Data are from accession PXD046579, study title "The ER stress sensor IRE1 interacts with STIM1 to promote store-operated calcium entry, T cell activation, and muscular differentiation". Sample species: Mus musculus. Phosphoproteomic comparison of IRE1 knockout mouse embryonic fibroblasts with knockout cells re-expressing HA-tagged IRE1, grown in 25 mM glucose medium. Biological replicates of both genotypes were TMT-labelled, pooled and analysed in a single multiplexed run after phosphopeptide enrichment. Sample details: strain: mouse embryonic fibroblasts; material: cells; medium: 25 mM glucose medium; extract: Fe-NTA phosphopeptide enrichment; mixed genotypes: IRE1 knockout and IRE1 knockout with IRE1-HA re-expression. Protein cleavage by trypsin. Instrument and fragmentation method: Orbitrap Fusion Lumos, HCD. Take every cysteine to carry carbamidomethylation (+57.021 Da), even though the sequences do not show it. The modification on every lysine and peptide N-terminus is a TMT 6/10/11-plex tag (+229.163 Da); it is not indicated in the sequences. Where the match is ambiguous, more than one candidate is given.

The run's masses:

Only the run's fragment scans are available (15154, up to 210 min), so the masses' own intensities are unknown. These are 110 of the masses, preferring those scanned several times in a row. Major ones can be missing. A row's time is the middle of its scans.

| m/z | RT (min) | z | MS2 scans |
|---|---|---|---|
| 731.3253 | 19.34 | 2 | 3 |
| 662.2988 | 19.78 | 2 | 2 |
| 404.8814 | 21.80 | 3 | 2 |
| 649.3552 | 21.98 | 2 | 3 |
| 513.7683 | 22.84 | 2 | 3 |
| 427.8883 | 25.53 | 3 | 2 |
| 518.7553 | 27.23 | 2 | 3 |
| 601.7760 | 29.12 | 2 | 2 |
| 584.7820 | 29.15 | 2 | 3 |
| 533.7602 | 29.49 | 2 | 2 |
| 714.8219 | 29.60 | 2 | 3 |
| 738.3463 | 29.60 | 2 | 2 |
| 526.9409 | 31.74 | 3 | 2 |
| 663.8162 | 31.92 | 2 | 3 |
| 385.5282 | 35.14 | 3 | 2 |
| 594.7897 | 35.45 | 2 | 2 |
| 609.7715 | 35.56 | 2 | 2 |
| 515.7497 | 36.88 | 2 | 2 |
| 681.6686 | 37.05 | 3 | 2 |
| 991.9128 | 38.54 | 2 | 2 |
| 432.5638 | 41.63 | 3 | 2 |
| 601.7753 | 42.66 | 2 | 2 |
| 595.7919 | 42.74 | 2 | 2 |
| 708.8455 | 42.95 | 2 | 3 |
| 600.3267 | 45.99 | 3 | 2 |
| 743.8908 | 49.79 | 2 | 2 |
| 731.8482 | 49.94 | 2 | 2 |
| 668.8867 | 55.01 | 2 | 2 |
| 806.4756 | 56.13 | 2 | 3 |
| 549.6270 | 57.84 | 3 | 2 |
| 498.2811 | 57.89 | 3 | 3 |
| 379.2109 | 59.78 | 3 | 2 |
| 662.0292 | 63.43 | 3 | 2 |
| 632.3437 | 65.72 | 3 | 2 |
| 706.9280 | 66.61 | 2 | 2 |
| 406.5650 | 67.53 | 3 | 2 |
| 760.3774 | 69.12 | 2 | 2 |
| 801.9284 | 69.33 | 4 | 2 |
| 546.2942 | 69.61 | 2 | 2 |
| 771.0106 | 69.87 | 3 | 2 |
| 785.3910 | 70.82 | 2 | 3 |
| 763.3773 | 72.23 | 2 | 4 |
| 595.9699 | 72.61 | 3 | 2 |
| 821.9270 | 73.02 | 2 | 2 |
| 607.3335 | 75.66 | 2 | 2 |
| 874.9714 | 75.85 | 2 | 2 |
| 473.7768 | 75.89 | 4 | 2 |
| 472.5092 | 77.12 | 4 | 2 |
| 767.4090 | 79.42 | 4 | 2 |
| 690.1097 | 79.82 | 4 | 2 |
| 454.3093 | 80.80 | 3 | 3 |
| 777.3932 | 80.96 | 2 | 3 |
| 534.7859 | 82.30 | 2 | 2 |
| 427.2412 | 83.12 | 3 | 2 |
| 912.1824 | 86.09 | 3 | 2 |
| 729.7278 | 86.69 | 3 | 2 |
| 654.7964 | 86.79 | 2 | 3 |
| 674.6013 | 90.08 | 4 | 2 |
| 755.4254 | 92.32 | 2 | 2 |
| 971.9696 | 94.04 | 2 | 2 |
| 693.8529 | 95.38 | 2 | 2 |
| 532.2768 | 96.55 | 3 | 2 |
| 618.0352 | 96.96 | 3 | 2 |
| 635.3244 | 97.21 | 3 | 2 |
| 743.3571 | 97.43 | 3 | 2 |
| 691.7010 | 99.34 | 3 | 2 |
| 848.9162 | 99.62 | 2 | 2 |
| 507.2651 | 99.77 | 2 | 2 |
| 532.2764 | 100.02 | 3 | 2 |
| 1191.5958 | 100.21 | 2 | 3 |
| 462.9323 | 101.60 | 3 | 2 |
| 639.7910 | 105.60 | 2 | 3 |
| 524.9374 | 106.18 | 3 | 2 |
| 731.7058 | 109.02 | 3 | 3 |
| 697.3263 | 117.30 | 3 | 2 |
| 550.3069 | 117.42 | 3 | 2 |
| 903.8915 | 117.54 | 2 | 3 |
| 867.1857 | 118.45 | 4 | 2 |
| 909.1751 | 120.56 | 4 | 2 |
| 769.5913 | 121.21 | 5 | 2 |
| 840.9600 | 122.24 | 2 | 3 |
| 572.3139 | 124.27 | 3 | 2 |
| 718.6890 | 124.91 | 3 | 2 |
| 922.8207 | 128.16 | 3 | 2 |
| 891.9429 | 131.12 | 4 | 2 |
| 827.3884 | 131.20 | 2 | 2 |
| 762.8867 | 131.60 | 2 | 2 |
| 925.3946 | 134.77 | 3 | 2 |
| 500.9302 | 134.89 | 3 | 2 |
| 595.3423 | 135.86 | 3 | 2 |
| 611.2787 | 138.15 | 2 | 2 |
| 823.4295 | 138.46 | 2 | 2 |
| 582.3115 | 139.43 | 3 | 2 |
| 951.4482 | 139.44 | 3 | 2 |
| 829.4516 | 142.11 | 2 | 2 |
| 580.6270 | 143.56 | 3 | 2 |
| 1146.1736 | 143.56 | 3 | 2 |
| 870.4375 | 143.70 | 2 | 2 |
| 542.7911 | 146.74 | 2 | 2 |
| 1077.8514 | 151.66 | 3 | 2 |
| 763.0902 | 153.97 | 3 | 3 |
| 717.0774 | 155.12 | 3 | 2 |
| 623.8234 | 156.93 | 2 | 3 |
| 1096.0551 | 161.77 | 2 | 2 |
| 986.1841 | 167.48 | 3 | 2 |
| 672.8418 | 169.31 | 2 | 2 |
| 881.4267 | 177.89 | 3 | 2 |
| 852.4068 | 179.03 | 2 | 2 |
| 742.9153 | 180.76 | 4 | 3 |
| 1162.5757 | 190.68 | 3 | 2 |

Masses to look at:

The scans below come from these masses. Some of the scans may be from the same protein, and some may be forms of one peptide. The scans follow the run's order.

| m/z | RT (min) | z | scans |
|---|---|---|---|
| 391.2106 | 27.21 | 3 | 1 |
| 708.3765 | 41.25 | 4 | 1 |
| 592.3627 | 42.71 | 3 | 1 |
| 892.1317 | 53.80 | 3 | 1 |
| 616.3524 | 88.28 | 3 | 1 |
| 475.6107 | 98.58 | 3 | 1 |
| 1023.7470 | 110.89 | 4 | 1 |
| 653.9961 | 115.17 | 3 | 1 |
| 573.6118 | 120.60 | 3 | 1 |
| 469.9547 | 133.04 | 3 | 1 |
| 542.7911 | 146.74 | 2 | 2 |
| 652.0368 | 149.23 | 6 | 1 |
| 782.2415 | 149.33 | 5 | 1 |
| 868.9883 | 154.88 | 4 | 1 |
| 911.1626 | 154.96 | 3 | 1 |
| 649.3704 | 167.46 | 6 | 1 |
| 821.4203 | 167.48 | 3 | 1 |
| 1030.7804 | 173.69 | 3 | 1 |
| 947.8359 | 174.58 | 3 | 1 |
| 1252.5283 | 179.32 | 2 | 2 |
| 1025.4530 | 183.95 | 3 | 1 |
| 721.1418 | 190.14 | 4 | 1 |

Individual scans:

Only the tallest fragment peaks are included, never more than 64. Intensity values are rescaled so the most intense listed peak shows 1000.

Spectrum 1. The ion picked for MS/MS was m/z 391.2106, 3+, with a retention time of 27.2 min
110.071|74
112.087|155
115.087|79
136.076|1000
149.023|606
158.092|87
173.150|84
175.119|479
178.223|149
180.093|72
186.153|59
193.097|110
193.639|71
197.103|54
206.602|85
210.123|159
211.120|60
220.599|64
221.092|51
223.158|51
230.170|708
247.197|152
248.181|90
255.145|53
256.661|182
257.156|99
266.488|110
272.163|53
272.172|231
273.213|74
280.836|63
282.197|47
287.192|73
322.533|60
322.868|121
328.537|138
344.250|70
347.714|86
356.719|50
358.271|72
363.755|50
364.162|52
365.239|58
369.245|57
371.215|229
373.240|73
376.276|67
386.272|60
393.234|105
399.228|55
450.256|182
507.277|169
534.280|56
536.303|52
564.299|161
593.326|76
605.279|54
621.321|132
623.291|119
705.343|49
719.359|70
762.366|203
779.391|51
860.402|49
Peak labels:
ion	m/z
immonium R-NH3	112.087
immonium Y	136.076
y1-NH3	158.092
y1	175.119
cleaved tag	230.170
a1	365.239
y3-NH3	371.215
b1	393.234
b2	450.256
b3	507.277
y4-NH3	534.280
a4	536.303
b4	564.299
a5	593.326
b5	621.321
y7-NH3	705.343
y8-NH3	762.366
y8	779.391
Leading candidate: YGGGGYGRR
How sure: firm, 99%

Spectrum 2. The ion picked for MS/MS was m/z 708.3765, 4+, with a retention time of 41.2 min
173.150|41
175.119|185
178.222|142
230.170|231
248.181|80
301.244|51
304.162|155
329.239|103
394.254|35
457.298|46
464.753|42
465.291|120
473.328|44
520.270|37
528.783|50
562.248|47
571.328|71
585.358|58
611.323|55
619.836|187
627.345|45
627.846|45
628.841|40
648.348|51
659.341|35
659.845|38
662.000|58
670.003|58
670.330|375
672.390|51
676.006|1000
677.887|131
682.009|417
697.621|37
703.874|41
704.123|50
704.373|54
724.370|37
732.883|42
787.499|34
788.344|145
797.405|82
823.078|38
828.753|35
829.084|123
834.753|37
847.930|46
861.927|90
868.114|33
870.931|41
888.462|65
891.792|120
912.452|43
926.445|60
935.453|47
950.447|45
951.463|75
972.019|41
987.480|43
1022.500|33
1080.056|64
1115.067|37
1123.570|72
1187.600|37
Peak labels:
ion	m/z
y1	175.119
cleaved tag	230.170
a1	301.244
b1	329.239
y5++	394.254
b2	457.298
y7++	465.291
b3	585.358
y17+++	648.348
b4	672.390
y11++	677.887
prec-H2O++++	703.874
prec-NH3++++	704.123
prec-NH3++++ isotope	704.373
y5	787.499
y22+++	834.753
b6	888.462
b16++	951.463
y17++	972.019
b18++	1022.500
y19++	1080.056
y20-NH3++	1115.067
y20++	1123.570
y21++	1187.600
Leading candidate: VQQSSESSGNSRPQAEAAPGTKR
How sure: good, 90%

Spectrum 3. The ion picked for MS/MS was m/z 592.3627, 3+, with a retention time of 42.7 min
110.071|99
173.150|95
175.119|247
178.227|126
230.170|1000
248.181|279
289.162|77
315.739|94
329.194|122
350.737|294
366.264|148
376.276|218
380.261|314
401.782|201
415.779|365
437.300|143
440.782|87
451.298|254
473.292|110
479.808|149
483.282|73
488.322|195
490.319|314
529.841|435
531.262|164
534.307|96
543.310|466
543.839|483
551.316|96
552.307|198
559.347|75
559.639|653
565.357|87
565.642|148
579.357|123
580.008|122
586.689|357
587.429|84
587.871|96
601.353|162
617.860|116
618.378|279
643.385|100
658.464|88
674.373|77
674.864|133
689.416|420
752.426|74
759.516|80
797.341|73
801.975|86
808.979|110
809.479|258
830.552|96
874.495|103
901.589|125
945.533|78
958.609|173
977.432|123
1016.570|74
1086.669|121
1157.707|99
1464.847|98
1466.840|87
Peak labels:
ion	m/z
cleaved tag	230.170
y1	376.276
b3++	380.261
b4++	415.779
b5++	451.298
y2-NH3	473.292
b6++	479.808
y2	490.319
b7++	543.839
b8++	579.357
prec-NH3+++	586.689
b1	587.429
y3-NH3	601.353
y3	618.378
b9++	643.385
b2	658.464
y4	689.416
b3	759.516
b4	830.552
y6	874.495
b5	901.589
y7	945.533
b6	958.609
y8	1016.570
b7	1086.669
b8	1157.707
Leading candidate: KATAAGQAQNK
How sure: firm, 99%

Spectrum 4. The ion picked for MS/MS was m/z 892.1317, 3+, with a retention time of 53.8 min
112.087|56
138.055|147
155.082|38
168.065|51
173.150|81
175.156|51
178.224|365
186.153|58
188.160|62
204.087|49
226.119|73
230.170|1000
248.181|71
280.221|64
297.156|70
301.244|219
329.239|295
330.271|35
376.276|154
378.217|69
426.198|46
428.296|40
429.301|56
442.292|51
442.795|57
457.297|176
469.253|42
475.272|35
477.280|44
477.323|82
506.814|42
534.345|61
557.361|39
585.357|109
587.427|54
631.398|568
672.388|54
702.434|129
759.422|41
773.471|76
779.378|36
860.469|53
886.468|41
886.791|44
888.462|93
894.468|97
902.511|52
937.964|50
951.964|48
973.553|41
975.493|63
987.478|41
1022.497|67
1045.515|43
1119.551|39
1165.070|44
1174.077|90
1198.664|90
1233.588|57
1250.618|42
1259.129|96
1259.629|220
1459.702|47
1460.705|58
Relative to scan 2, this peptide measures about 156.10 Da lighter. Recurring here: that scan's b1, b2, b3, b4, b6 and b18++. Moved by the same mass, divided by the ion's charge: that scan's y5 to 631.398 (y4 here), y20++ to 1045.515 (y19++ here).
Peak labels:
ion	m/z
immonium R-NH3	112.087
internal PG	155.082
internal PQ	226.119
cleaved tag	230.170
internal PQA	297.156
a1	301.244
b1	329.239
y1	376.276
internal PQAE	426.198
a2	429.301
b2	457.297
internal SRPQ	469.253
y2	477.323
y3	534.345
a3	557.361
b3	585.357
y4	631.398
b4	672.388
y5	702.434
b5	759.422
y6	773.471
a6	860.469
b6	888.462
y7	902.511
y8	973.553
b7	975.493
b18++	1022.497
y19++	1045.515
b9	1119.551
y21-NH3++	1165.070
y10	1198.664
b10	1233.588
b12-NH3	1459.702
b12-NH3 isotope	1460.705
Leading candidate: VQQSSESSGNSRPQAEAAPGTK
How sure: firm, 99%

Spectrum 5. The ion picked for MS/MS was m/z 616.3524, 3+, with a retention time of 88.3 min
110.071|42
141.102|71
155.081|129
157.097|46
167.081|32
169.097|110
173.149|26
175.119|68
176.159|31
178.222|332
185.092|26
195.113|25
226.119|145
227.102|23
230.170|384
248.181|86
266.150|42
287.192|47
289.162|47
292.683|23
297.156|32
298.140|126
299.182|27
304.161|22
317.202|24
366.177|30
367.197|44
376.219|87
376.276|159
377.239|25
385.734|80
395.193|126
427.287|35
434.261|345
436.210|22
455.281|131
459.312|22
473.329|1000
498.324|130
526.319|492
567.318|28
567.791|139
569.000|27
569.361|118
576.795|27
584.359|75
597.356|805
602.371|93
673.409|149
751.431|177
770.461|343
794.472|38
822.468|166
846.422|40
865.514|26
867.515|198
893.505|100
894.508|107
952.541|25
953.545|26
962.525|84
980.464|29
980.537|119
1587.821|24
Peak labels:
ion	m/z
internal PA-CO	141.102
internal PG	155.081
internal SP-CO	157.097
internal SP-H2O	167.081
internal PA	169.097
internal SP	185.092
internal PP	195.113
internal APG	226.119
internal EP	227.102
cleaved tag	230.170
internal PPA	266.150
b1	287.192
y3-H2O++	292.683
internal AAPG	297.156
internal PAE	298.140
y1	376.276
y5++	385.734
internal PPAE	395.193
a3	427.287
y6++	434.261
b3	455.281
y2	473.329
a4	498.324
b4	526.319
a5	569.361
y3-H2O	584.359
b5	597.356
y3	602.371
y4	673.409
b7	751.431
y5	770.461
a8	794.472
b8	822.468
a9	865.514
y6	867.515
b9	893.505
b9 isotope	894.508
a10	952.541
a10 isotope	953.545
b10-H2O	962.525
b10	980.537
Leading candidate: GPAAAPGAASPPAEPK
How sure: firm, 99%

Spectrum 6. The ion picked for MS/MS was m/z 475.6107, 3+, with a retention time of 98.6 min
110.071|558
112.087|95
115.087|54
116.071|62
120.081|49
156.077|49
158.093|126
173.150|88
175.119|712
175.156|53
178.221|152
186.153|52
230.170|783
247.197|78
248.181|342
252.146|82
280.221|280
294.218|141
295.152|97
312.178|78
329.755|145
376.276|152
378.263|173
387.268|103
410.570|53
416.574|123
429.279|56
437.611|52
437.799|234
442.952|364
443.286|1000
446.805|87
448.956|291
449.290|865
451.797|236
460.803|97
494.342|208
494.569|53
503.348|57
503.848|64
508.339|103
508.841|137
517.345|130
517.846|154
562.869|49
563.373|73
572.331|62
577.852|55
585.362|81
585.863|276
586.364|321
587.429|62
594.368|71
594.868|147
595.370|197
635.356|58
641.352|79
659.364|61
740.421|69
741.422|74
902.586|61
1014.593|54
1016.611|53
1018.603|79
Peak labels:
ion	m/z
immonium H	110.071
immonium R-NH3	112.087
immonium F	120.081
y1-NH3	158.093
y1	175.119
cleaved tag	230.170
b1++	294.218
y2-NH3	295.152
y2	312.178
b3-H3PO4++	378.263
prec-H3PO4+++	442.952
b4-H3PO4++	451.797
b5-H3PO4++	508.339
y4	572.331
b1	587.429
y5-H3PO4	641.352
y6-H3PO4	740.421
b4-H3PO4	902.586
Leading candidate: KVS(ph)FLHR
How sure: firm, 99%

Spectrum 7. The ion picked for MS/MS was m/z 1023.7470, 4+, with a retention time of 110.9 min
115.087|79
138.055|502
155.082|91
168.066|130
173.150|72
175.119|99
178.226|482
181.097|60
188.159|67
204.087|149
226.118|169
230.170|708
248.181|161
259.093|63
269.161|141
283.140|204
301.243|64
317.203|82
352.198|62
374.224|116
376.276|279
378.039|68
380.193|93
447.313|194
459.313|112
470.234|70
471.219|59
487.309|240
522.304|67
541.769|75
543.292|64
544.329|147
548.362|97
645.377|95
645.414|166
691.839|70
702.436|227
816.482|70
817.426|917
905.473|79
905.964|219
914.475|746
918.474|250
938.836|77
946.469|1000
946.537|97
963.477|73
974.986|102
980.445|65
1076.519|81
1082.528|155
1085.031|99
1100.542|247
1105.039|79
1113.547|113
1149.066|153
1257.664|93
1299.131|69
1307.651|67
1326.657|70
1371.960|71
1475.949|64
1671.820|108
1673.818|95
Peak labels:
ion	m/z
internal PG	155.082
internal PQ	226.118
cleaved tag	230.170
internal GPQ	283.140
b1	317.203
b2	374.224
y1	376.276
internal PGPQ	380.193
y2	447.313
a3	459.313
internal PSRE	470.234
b3	487.309
b4	544.329
y3	548.362
b5	645.377
y4	645.414
y5	702.436
y6	816.482
b7	817.426
y15-H2O++	905.473
y15-NH3++	905.964
y15++	914.475
a8	918.474
b8	946.469
y16-NH3++	963.477
y18-NH3++	1076.519
b10-H2O	1082.528
y18++	1085.031
b10	1100.542
y19-NH3++	1105.039
y19++	1113.547
y20++	1149.066
y10	1257.664
b12-H2O	1307.651
Leading candidate: SGIGTGDEPGPQGLNGEAGPEDPSRETPSQENGPTAK
How sure: firm, 99%

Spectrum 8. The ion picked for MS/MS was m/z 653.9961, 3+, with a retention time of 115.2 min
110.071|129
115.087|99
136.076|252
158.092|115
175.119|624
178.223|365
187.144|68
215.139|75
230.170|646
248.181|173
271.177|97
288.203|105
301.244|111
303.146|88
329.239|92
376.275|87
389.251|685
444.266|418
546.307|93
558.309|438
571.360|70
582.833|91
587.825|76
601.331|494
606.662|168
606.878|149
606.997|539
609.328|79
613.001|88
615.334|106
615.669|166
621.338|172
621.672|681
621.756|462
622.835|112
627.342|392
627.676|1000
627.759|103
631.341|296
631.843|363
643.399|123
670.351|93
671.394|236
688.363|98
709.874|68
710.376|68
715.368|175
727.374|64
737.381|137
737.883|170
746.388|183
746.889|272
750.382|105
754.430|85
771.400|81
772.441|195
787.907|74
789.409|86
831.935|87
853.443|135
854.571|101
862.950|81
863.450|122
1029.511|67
Peak labels:
ion	m/z
immonium Y	136.076
y1-NH3	158.092
y1	175.119
cleaved tag	230.170
y2-NH3	271.177
y2	288.203
a1	301.244
b1	329.239
y3	389.251
b2	444.266
b7++	546.307
b3	558.309
b8-H3PO4++	587.825
y5	601.331
prec-H3PO4+++	621.338
b9-H3PO4++	631.341
b9-H3PO4++ isotope	631.843
a4	643.399
y6-H2O	670.351
b4	671.394
y6	688.363
y12-H3PO4++	709.874
y12-H3PO4++ isotope	710.376
b11-H3PO4++	737.381
b11-H3PO4++ isotope	737.883
b5-H2O	754.430
y7-H3PO4	771.400
b5	772.441
b12-H3PO4++	787.907
Leading candidate: VDNLTYRT(ph)SPDTLR
How sure: tentative, 50%
Next best: VDNLTYRTS(ph)PDTLR (tentative, 45%)
The peaks do not settle the modification site.

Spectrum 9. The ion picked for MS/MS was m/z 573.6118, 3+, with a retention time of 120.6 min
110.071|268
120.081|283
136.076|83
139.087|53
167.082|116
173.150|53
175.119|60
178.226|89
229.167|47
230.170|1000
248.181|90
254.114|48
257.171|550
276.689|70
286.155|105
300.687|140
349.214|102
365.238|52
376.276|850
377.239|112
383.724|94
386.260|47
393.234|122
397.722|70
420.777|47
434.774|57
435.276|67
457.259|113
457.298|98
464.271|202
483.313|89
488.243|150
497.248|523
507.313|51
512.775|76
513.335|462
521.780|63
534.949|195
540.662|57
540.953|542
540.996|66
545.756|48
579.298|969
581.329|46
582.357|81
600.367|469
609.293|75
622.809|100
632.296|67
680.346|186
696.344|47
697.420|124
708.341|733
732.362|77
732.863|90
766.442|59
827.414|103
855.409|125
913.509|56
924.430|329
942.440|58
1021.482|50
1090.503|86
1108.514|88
Peak labels:
ion	m/z
immonium H	110.071
immonium F	120.081
cleaved tag	230.170
y2++	257.171
y3++	300.687
y4++	349.214
y1	376.276
b1	377.239
y5-H3PO4++	383.724
y6-H3PO4++	457.259
b2	464.271
y2	513.335
y7-H3PO4++	521.780
prec-H3PO4+++	540.953
b3	579.298
y3-H2O	582.357
y3	600.367
y9-H3PO4++	622.809
a4	680.346
y4	697.420
b4	708.341
y5-H3PO4	766.442
a5	827.414
b5	855.409
y6-H3PO4	913.509
b6-H3PO4	924.430
b7-H3PO4	1021.482
b8-H3PO4	1108.514
Leading candidate: FSDEFS(ph)PSHK
How sure: firm, 99%

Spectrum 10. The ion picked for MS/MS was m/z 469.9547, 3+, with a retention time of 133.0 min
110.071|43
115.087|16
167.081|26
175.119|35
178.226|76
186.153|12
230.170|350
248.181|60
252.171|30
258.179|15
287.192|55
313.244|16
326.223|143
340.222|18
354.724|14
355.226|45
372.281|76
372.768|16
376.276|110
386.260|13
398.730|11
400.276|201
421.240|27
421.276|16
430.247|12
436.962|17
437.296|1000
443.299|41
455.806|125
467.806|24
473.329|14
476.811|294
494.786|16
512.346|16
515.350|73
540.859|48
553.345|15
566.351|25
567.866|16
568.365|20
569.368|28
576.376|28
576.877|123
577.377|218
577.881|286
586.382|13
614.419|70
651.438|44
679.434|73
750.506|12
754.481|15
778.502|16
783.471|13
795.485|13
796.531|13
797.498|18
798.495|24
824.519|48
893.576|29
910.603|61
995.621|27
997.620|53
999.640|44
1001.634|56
Peak labels:
ion	m/z
cleaved tag	230.170
b1	287.192
a2	372.281
y1	376.276
b2	400.276
prec-H3PO4+++	437.296
y6-H3PO4++	455.806
b7-H3PO4++	467.806
y2	473.329
y7-H3PO4++	512.346
y6-H3PO4	910.603
Leading candidate: GLS(ph)RIVPK
How sure: speculative, 30%
Next best: anything else (fair, 70%)

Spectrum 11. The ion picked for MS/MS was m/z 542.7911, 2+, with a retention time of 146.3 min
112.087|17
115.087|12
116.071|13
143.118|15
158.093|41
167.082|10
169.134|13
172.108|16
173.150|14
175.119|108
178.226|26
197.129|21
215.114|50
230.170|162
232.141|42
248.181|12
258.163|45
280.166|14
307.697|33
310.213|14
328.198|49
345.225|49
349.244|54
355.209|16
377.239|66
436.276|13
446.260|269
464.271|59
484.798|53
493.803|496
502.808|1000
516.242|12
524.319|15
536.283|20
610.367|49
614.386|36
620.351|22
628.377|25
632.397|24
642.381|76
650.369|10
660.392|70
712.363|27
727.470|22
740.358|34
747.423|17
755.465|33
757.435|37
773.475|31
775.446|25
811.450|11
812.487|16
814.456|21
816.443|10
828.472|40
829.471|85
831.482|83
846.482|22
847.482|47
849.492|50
Peak labels:
ion	m/z
immonium R-NH3	112.087
y1-NH3	158.093
y1	175.119
y2-NH3	215.114
cleaved tag	230.170
y2	232.141
internal PVL	310.213
y3-NH3	328.198
y3	345.225
a1	349.244
b1	377.239
b2-H3PO4	446.260
prec-H3PO4++	493.803
a2	516.242
y5-NH3	524.319
y6-H3PO4	610.367
b4-H3PO4	642.381
a4	712.363
b4	740.358
b5-H3PO4	755.465
b6-H3PO4	812.487
Leading candidate: FS(ph)PVLGR
How sure: firm, 99%

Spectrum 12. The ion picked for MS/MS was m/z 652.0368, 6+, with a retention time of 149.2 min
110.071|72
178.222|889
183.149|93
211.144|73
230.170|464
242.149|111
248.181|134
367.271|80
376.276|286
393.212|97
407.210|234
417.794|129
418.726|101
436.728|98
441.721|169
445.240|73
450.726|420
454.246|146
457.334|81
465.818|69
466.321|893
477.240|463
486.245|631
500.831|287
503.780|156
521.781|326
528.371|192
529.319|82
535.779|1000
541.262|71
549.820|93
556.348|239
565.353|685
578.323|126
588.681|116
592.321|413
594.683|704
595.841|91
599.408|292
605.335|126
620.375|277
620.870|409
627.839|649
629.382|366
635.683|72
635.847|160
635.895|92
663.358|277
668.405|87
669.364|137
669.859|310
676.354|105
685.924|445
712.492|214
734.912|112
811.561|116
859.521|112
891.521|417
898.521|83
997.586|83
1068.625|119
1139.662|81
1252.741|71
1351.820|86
Peak labels:
ion	m/z
immonium H	110.071
internal PL-CO	183.149
internal PL	211.144
cleaved tag	230.170
internal LQ	242.149
y2++	367.271
y1	376.276
b5++	407.210
y3++	417.794
b6-H2O++	441.721
b6++	450.726
internal VK	457.334
y4++	466.321
b7-H2O++	477.240
b7++	486.245
y5-H3PO4++	500.831
internal AVK	528.371
b3	529.319
b8++	535.779
y5++	549.820
y6-H3PO4++	565.353
b9++	592.321
b13+++	594.683
internal AAVK	599.408
y6-H2O++	605.335
b10++	627.839
y7-H3PO4++	629.382
b11++	663.358
y7-H2O++	669.364
y7-NH3++	669.859
b4	676.354
y8-H3PO4++	685.924
y8++	734.912
b13++	891.521
Leading candidate: AVEM(ox)HSAVIAAVKPLSSSSVLQES(ph)PTKK
How sure: firm, 98%

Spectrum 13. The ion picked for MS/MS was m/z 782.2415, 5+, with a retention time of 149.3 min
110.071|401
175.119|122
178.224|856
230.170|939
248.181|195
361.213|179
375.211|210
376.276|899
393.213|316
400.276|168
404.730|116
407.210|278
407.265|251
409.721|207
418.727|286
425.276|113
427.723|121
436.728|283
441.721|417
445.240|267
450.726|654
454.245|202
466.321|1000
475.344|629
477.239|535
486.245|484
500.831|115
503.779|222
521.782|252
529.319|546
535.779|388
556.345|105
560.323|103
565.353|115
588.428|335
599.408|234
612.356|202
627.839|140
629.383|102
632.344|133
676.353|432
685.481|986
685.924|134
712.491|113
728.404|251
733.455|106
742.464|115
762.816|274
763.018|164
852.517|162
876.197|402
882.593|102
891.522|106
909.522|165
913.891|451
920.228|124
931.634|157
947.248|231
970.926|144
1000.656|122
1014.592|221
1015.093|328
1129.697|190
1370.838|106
The same neutral mass as scan 12, in a different charge state and at about the same time. Shared peaks include scan 12's b5++, b6++, b7++, b8++, b10++, b13++, y1 and y4++.
Peak labels:
ion	m/z
immonium H	110.071
cleaved tag	230.170
y1	376.276
b2	400.276
b5++	407.210
b6-H2O++	441.721
b6++	450.726
y4++	466.321
b7-H2O++	477.239
b7++	486.245
y5-H3PO4++	500.831
b3	529.319
b8++	535.779
y6-H3PO4++	565.353
internal AAVK	599.408
b4-CH4SO	612.356
b10++	627.839
y7-H3PO4++	629.383
b4	676.353
y8-H3PO4++	685.924
b13++	891.522
y13-H3PO4++	909.522
y4	931.634
y5-H3PO4	1000.656
y15-H3PO4++	1014.592
y15-H3PO4++ isotope	1015.093
y6-H3PO4	1129.697
y8-H3PO4	1370.838
Leading candidate: AVEM(ox)HSAVIAAVKPLSSSSVLQES(ph)PTKK
How sure: firm, 99%

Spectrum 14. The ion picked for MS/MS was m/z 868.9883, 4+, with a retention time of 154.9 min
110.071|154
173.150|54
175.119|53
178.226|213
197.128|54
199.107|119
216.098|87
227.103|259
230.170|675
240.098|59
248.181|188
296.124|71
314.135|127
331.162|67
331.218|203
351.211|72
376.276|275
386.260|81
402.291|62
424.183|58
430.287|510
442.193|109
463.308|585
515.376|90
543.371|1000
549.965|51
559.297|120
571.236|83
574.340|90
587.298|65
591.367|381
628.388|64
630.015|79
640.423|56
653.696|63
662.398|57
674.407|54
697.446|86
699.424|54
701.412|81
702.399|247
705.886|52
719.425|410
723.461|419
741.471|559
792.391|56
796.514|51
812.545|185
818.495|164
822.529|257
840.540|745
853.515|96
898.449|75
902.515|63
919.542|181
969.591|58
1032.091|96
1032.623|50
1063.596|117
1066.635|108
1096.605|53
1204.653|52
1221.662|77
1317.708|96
Peak labels:
ion	m/z
internal VP	197.128
internal PT	199.107
internal SQ	216.098
internal PE	227.103
cleaved tag	230.170
internal PES-H2O	296.124
internal PES	314.135
b1	331.218
y4-H2O++	351.211
y1	376.276
a2	402.291
b2	430.287
internal PESQ	442.193
y2	463.308
a3	515.376
b3	543.371
internal PESQE	571.236
y3-NH3	574.340
y3	591.367
b4	640.423
internal KTSQ	674.407
y4-H2O	701.412
y4-NH3	702.399
y4	719.425
b5-H2O	723.461
b5	741.471
a6	812.545
y5	818.495
b6-H2O	822.529
b6	840.540
y11++	853.515
y6-NH3	902.515
y6	919.542
y14++	1032.091
y7	1032.623
b8	1066.635
y15++	1096.605
Leading candidate: TVLPTVPESQEEEVKTSQLTVQQSK
How sure: firm, 99%

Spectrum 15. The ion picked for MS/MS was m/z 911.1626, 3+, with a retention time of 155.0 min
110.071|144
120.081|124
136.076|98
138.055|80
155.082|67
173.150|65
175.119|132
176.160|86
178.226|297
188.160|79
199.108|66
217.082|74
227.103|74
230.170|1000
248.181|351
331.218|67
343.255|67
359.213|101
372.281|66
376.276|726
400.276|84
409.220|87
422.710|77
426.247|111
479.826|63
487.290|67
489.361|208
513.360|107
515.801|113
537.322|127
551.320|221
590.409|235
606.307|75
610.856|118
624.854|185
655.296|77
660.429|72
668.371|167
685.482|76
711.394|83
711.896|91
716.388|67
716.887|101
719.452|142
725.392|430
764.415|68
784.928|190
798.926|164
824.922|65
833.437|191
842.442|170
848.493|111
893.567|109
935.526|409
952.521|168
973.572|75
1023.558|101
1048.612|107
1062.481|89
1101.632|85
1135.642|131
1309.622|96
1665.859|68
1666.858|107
Peak labels:
ion	m/z
immonium F	120.081
internal SE	217.082
cleaved tag	230.170
a1	331.218
b1	359.213
y1	376.276
b4++	487.290
y2	489.361
b5++	515.801
b6++	551.320
y3	590.409
b7++	624.854
b8++	668.371
b9-H2O++	716.388
b9-H2O++ isotope	716.887
y4	719.452
b9++	725.392
b10++	798.926
b11-H2O++	833.437
b11++	842.442
y5	848.493
y6	935.526
b4	973.572
y7	1048.612
b6	1101.632
y8	1135.642
b11-H2O	1665.859
b11-NH3	1666.858
Leading candidate: EQKEGAFSNFSISEETIK
How sure: firm, 99%

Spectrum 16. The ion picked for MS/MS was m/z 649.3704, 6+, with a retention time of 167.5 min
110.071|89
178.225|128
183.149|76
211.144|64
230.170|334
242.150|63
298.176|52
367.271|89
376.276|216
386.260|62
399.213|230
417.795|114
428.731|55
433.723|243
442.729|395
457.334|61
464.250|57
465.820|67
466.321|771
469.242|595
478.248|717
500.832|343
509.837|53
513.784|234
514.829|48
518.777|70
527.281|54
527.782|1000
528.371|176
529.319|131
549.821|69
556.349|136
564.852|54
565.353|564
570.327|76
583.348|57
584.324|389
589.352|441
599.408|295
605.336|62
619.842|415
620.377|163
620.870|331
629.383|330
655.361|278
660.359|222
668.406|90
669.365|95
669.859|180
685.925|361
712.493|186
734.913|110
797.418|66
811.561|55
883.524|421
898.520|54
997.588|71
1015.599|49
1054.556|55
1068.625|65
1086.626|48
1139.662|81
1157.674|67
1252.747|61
Relative to scan 13, the neutral mass is about 15.99 Da lighter. Recurring here: that scan's b3, y1 and y4++. Shifted by that mass, divided by the ion's charge: scan 13's b4 to 660.359, b5++ to 399.213, b6++ to 442.729, b7++ to 478.248, b8++ to 527.782.
Peak labels:
ion	m/z
immonium H	110.071
internal PL-CO	183.149
internal PL	211.144
cleaved tag	230.170
internal LQ	242.150
internal PLS	298.176
y2++	367.271
y1	376.276
b5++	399.213
y3++	417.795
b6-H2O++	433.723
b6++	442.729
internal VK	457.334
y4++	466.321
b7-H2O++	469.242
b7++	478.248
y5-H3PO4++	500.832
b8-H2O++	518.777
b8++	527.782
internal AVK	528.371
b3	529.319
y5++	549.821
y6-H3PO4++	565.353
b9++	584.324
b13+++	589.352
internal AAVK	599.408
y6-H2O++	605.336
b10++	619.842
y7-H3PO4++	629.383
b11++	655.361
b4	660.359
y7-H2O++	669.365
y7-NH3++	669.859
y8-H3PO4++	685.925
y8++	734.913
b5	797.418
b13++	883.524
b8	1054.556
Leading candidate: AVEMHSAVIAAVKPLSSSSVLQES(ph)PTKK
How sure: firm, 98%

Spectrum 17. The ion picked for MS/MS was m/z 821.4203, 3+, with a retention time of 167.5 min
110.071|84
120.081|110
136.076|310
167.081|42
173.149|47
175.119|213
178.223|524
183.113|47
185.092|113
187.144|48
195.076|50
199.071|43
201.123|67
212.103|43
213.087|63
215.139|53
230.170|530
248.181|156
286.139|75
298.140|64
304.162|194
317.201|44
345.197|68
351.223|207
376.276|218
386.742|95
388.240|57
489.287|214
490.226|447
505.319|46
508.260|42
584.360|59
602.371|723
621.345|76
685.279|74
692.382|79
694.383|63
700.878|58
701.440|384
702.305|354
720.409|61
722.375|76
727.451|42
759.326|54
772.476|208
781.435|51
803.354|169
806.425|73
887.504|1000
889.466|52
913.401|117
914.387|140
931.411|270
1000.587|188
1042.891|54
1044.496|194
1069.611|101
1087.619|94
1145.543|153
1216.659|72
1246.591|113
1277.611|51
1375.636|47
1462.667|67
Peak labels:
ion	m/z
y1	175.119
internal LS-H2O	183.113
internal PD-CO	185.092
internal TI-CO	187.144
internal LS	201.123
internal PD	213.087
internal TI	215.139
cleaved tag	230.170
internal VAD	286.139
y2	304.162
b1	317.201
b2	388.240
b3	489.287
y4	490.226
b4-H2O	584.360
b4	602.371
y6-NH3	685.279
b5	701.440
y6	702.305
b6	772.476
y7	803.354
b7	887.504
y8-H2O	913.401
y8-NH3	914.387
y8	931.411
b8	1000.587
y9	1044.496
b9-H2O	1069.611
b9	1087.619
y10	1145.543
b10	1216.659
y11	1246.591
y12	1375.636
y13	1462.667
Leading candidate: SATIVADLSETTIQTPDGEER
How sure: firm, 99%

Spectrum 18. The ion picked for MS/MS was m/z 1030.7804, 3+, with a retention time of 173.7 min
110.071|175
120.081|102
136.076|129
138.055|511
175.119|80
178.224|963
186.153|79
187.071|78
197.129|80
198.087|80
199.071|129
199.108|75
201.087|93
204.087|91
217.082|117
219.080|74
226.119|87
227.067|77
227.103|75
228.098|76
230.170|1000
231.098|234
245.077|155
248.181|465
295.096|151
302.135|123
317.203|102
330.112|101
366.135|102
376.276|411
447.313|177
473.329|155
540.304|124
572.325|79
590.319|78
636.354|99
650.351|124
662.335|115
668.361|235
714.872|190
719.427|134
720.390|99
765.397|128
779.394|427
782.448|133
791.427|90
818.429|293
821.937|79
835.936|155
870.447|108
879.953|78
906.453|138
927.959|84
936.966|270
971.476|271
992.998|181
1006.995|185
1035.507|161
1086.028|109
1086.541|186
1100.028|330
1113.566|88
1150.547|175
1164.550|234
Peak labels:
ion	m/z
cleaved tag	230.170
y2-CH4SO	231.098
y2	295.096
y3-CH4SO	302.135
b1	317.203
y3	366.135
b3	590.319
b9++	650.351
b10++	714.872
b11++	779.394
b5	818.429
b12++	835.936
b13-H3PO4++	870.447
b14-H3PO4++	927.959
b15-H3PO4++	971.476
b16-H3PO4++	1006.995
b17-H3PO4++	1035.507
b7-NH3	1086.541
b18-H3PO4++	1100.028
b19-H3PO4++	1164.550
Leading candidate: SCLLDREPVEELS(ph)DSAGEEVAEAM(ox)E
How sure: fair, 80%
Next best: SCLLDREPVEELSDS(ph)AGEEVAEAM(ox)E (speculative, 15%)
The peaks do not settle the modification site.

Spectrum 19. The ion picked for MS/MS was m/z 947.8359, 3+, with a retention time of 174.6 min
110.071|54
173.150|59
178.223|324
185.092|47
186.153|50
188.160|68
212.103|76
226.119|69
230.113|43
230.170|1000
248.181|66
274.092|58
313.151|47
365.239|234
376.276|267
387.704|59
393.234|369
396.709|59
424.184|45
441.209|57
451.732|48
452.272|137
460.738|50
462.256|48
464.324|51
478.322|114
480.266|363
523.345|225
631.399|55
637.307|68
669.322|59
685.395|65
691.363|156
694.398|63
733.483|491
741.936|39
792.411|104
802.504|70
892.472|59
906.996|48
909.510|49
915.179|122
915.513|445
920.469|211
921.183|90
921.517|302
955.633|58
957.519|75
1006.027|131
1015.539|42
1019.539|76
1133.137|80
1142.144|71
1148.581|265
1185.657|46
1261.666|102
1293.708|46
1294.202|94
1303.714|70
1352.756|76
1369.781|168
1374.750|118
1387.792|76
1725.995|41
Peak labels:
ion	m/z
internal SP	185.092
internal PN	212.103
internal PQ	226.119
internal TQ	230.113
cleaved tag	230.170
internal PNT	313.151
a1	365.239
y1	376.276
b1	393.234
internal PNTQ	441.209
a2	452.272
b2-H2O	462.256
b2	480.266
y2	523.345
internal PNTQVE	669.322
y10-H3PO4++	685.395
b4	691.363
y4	733.483
y11-H3PO4++	741.936
b5	792.411
y5-H3PO4	802.504
a6	892.472
b14++	906.996
prec-H3PO4+++	915.179
b6	920.469
b16-H3PO4++	1006.027
b7	1019.539
b8	1148.581
b9	1261.666
y10-H3PO4	1369.781
b10	1374.750
Leading candidate: YSPNTQVEILPQGRES(ph)PIFK
How sure: firm, 99%

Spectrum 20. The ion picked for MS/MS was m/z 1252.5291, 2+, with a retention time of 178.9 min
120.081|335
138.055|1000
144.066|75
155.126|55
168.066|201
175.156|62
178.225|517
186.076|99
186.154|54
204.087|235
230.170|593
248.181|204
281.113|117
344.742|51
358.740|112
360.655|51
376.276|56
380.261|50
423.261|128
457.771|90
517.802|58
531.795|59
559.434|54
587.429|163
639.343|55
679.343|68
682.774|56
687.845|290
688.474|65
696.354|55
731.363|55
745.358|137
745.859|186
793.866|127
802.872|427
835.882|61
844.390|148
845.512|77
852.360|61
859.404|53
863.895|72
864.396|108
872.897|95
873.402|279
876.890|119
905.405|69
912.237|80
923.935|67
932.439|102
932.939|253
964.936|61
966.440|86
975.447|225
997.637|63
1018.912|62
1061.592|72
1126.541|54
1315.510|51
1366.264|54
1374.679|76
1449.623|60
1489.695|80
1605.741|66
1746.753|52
Peak labels:
ion	m/z
immonium F	120.081
cleaved tag	230.170
y2	281.113
a1	559.434
b1	587.429
b8-H3PO4++	687.845
a2	688.474
b9-H3PO4++	745.358
b9-H3PO4++ isotope	745.859
b10-H3PO4++	802.872
b3	845.512
b13-NH3++	1018.912
b5	1061.592
b8-H3PO4	1374.679
b9-H3PO4	1489.695
Leading candidate: KEESEES(ph)DDDM(ox)GFGLFD
How sure: fair, 80%
Next best: KEES(ph)EESDDDM(ox)GFGLFD (speculative, 10%)
The peaks do not settle the modification site.

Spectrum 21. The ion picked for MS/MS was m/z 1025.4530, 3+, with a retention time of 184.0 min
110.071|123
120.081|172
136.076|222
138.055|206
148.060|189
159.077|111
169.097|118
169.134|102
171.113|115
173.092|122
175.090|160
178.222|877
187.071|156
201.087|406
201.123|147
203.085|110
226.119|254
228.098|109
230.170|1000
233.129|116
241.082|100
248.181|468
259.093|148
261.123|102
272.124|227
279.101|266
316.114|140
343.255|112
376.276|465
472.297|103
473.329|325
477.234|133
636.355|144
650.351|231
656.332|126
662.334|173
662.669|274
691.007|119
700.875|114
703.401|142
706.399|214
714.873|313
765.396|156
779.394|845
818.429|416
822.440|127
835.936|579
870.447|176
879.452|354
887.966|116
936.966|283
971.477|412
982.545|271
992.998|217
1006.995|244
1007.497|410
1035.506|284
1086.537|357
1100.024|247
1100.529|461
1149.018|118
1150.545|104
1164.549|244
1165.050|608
Peak labels:
ion	m/z
y1	148.060
cleaved tag	230.170
internal AEA	272.124
y2	279.101
internal GEE	316.114
b2	477.234
b9++	650.351
b4	703.401
b10++	714.873
b11++	779.394
b5	818.429
b12++	835.936
b13-H2O++	870.447
b13++	879.452
b14++	936.966
b15-H3PO4++	971.477
b16-H3PO4++	1006.995
b16-H3PO4++ isotope	1007.497
b17-H3PO4++	1035.506
b7-NH3	1086.537
b18-H3PO4++	1100.024
b18-H3PO4++ isotope	1100.529
b18++	1149.018
b19-H3PO4++	1164.549
b19-H3PO4++ isotope	1165.050
Leading candidate: SCLLDREPVEELSDS(ph)AGEEVAEAME
How sure: good, 95%
Next best: SCLLDREPVEELS(ph)DSAGEEVAEAME (speculative, 5%)
The peaks do not settle the modification site.

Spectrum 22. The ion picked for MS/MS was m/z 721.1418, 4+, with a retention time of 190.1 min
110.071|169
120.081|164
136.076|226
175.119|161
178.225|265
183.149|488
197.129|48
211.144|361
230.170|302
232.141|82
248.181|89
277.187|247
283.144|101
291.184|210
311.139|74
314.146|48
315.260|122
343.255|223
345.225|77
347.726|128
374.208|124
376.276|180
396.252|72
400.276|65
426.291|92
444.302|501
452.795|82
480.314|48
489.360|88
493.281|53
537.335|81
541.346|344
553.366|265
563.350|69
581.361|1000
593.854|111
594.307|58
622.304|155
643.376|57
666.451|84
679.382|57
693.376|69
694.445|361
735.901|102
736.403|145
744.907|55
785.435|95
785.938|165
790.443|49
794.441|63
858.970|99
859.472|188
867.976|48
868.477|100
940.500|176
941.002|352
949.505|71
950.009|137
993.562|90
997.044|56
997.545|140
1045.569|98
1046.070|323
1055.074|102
Against scan 11, this peptide measures about 1796.97 Da heavier. The peaks in common include scan 11's y1, y2 and y3.
Peak labels:
ion	m/z
immonium H	110.071
immonium F	120.081
immonium Y	136.076
y1	175.119
internal IP-CO	183.149
internal PV	197.129
internal IP	211.144
cleaved tag	230.170
y2	232.141
internal YF-CO	283.144
b3++	291.184
internal YF	311.139
internal NAQ	314.146
a1	315.260
b1	343.255
y3	345.225
b4++	347.726
internal PLY	374.208
b5++	396.252
b2-H2O	426.291
b2	444.302
b6++	452.795
y5	541.346
a3	553.366
b3-H2O	563.350
b3	581.361
a4	666.451
b4	694.445
y13-H3PO4++	735.901
y13-H3PO4++ isotope	736.403
y14-H3PO4++	785.435
y14-H3PO4++ isotope	785.938
y15-H3PO4++	858.970
y15-H3PO4++ isotope	859.472
y16-H3PO4++	940.500
y16-H3PO4++ isotope	941.002
y17-H3PO4++	997.044
y18-H3PO4++	1045.569
Leading candidate: ITHIPLYFVNAQFPRFS(ph)PVLGR
How sure: firm, 98%

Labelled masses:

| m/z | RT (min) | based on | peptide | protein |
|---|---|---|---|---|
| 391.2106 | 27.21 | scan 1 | YGGGGYGRR | Srsf2 |
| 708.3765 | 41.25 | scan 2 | VQQSSESSGNSRPQAEAAPGTKR | Zc3h11a |
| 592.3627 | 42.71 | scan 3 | KATAAGQAQNK | Arhgef10l |
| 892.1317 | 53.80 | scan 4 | VQQSSESSGNSRPQAEAAPGTK | Zc3h11a |
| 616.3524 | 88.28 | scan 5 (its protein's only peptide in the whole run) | GPAAAPGAASPPAEPK | Ubqln2 (rests on one peptide) |
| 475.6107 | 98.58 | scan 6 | KVS(ph)FLHR | Arhgef10l |
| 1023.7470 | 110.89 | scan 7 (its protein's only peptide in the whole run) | SGIGTGDEPGPQGLNGEAGPEDPSRETPSQENGPTAK | Ppm1g (rests on one peptide) |
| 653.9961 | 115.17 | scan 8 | VDNLTYRT(ph)SPDTLR (site uncertain) | Srsf2 |
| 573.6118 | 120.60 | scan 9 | FSDEFS(ph)PSHK | Ddx50 |
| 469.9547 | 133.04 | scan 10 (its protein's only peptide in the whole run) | GLS(ph)RIVPK (only a guess) | Aff3, if the peptide is right (rests on one peptide) |
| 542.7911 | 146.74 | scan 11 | FS(ph)PVLGR | Aaas |
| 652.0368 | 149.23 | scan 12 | AVEM(ox)HSAVIAAVKPLSSSSVLQES(ph)PTKK | Zc3h11a |
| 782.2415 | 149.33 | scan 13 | AVEM(ox)HSAVIAAVKPLSSSSVLQES(ph)PTKK | Zc3h11a |
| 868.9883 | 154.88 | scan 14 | TVLPTVPESQEEEVKTSQLTVQQSK | Zc3h11a |
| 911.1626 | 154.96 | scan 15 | EQKEGAFSNFSISEETIK | Ddx50 |
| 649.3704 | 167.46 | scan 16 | AVEMHSAVIAAVKPLSSSSVLQES(ph)PTKK | Zc3h11a |
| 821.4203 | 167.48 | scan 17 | SATIVADLSETTIQTPDGEER | Aaas |
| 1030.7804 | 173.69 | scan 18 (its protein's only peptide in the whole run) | SCLLDREPVEELS(ph)DSAGEEVAEAM(ox)E (site uncertain) | Pop5 (rests on one peptide) |
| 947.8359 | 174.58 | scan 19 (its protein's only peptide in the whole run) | YSPNTQVEILPQGRES(ph)PIFK | Capg (rests on one peptide) |
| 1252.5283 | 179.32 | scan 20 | KEESEES(ph)DDDM(ox)GFGLFD (site uncertain) | Rplp2 |
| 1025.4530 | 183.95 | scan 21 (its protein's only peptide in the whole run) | SCLLDREPVEELSDS(ph)AGEEVAEAME (site uncertain) | Pop5 (rests on one peptide) |
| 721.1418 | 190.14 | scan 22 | ITHIPLYFVNAQFPRFS(ph)PVLGR | Aaas |

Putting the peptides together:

- Scans 1 and 8: 2 peptides of Serine/arginine-rich splicing factor 2 (Srsf2, Q62093). These scans cover residues 18-31 and 110-118 of its 221 residues.
- Scans 2, 4, 12, 13, 14 and 16: 4 peptides of Zinc finger CCCH domain-containing protein 11A (Zc3h11a, Q6NZF1). These scans cover residues 100-124, 461-483 and 654-681 of its 792 residues.
- Scans 3 and 6: 2 peptides of Rho guanine nucleotide exchange factor 10-like protein (Arhgef10l, A2AWP8). These scans cover residues 266-272 and 632-642 of its 1280 residues.
- Scans 9 and 15: 2 peptides of ATP-dependent RNA helicase DDX50 (Ddx50, Q99MJ9). These scans cover residues 80-89 and 130-147 of its 734 residues.
- Scans 11, 17 and 22: 3 peptides of Aladin (Aaas, P58742). These scans cover residues 374-394 and 479-500 of its 546 residues.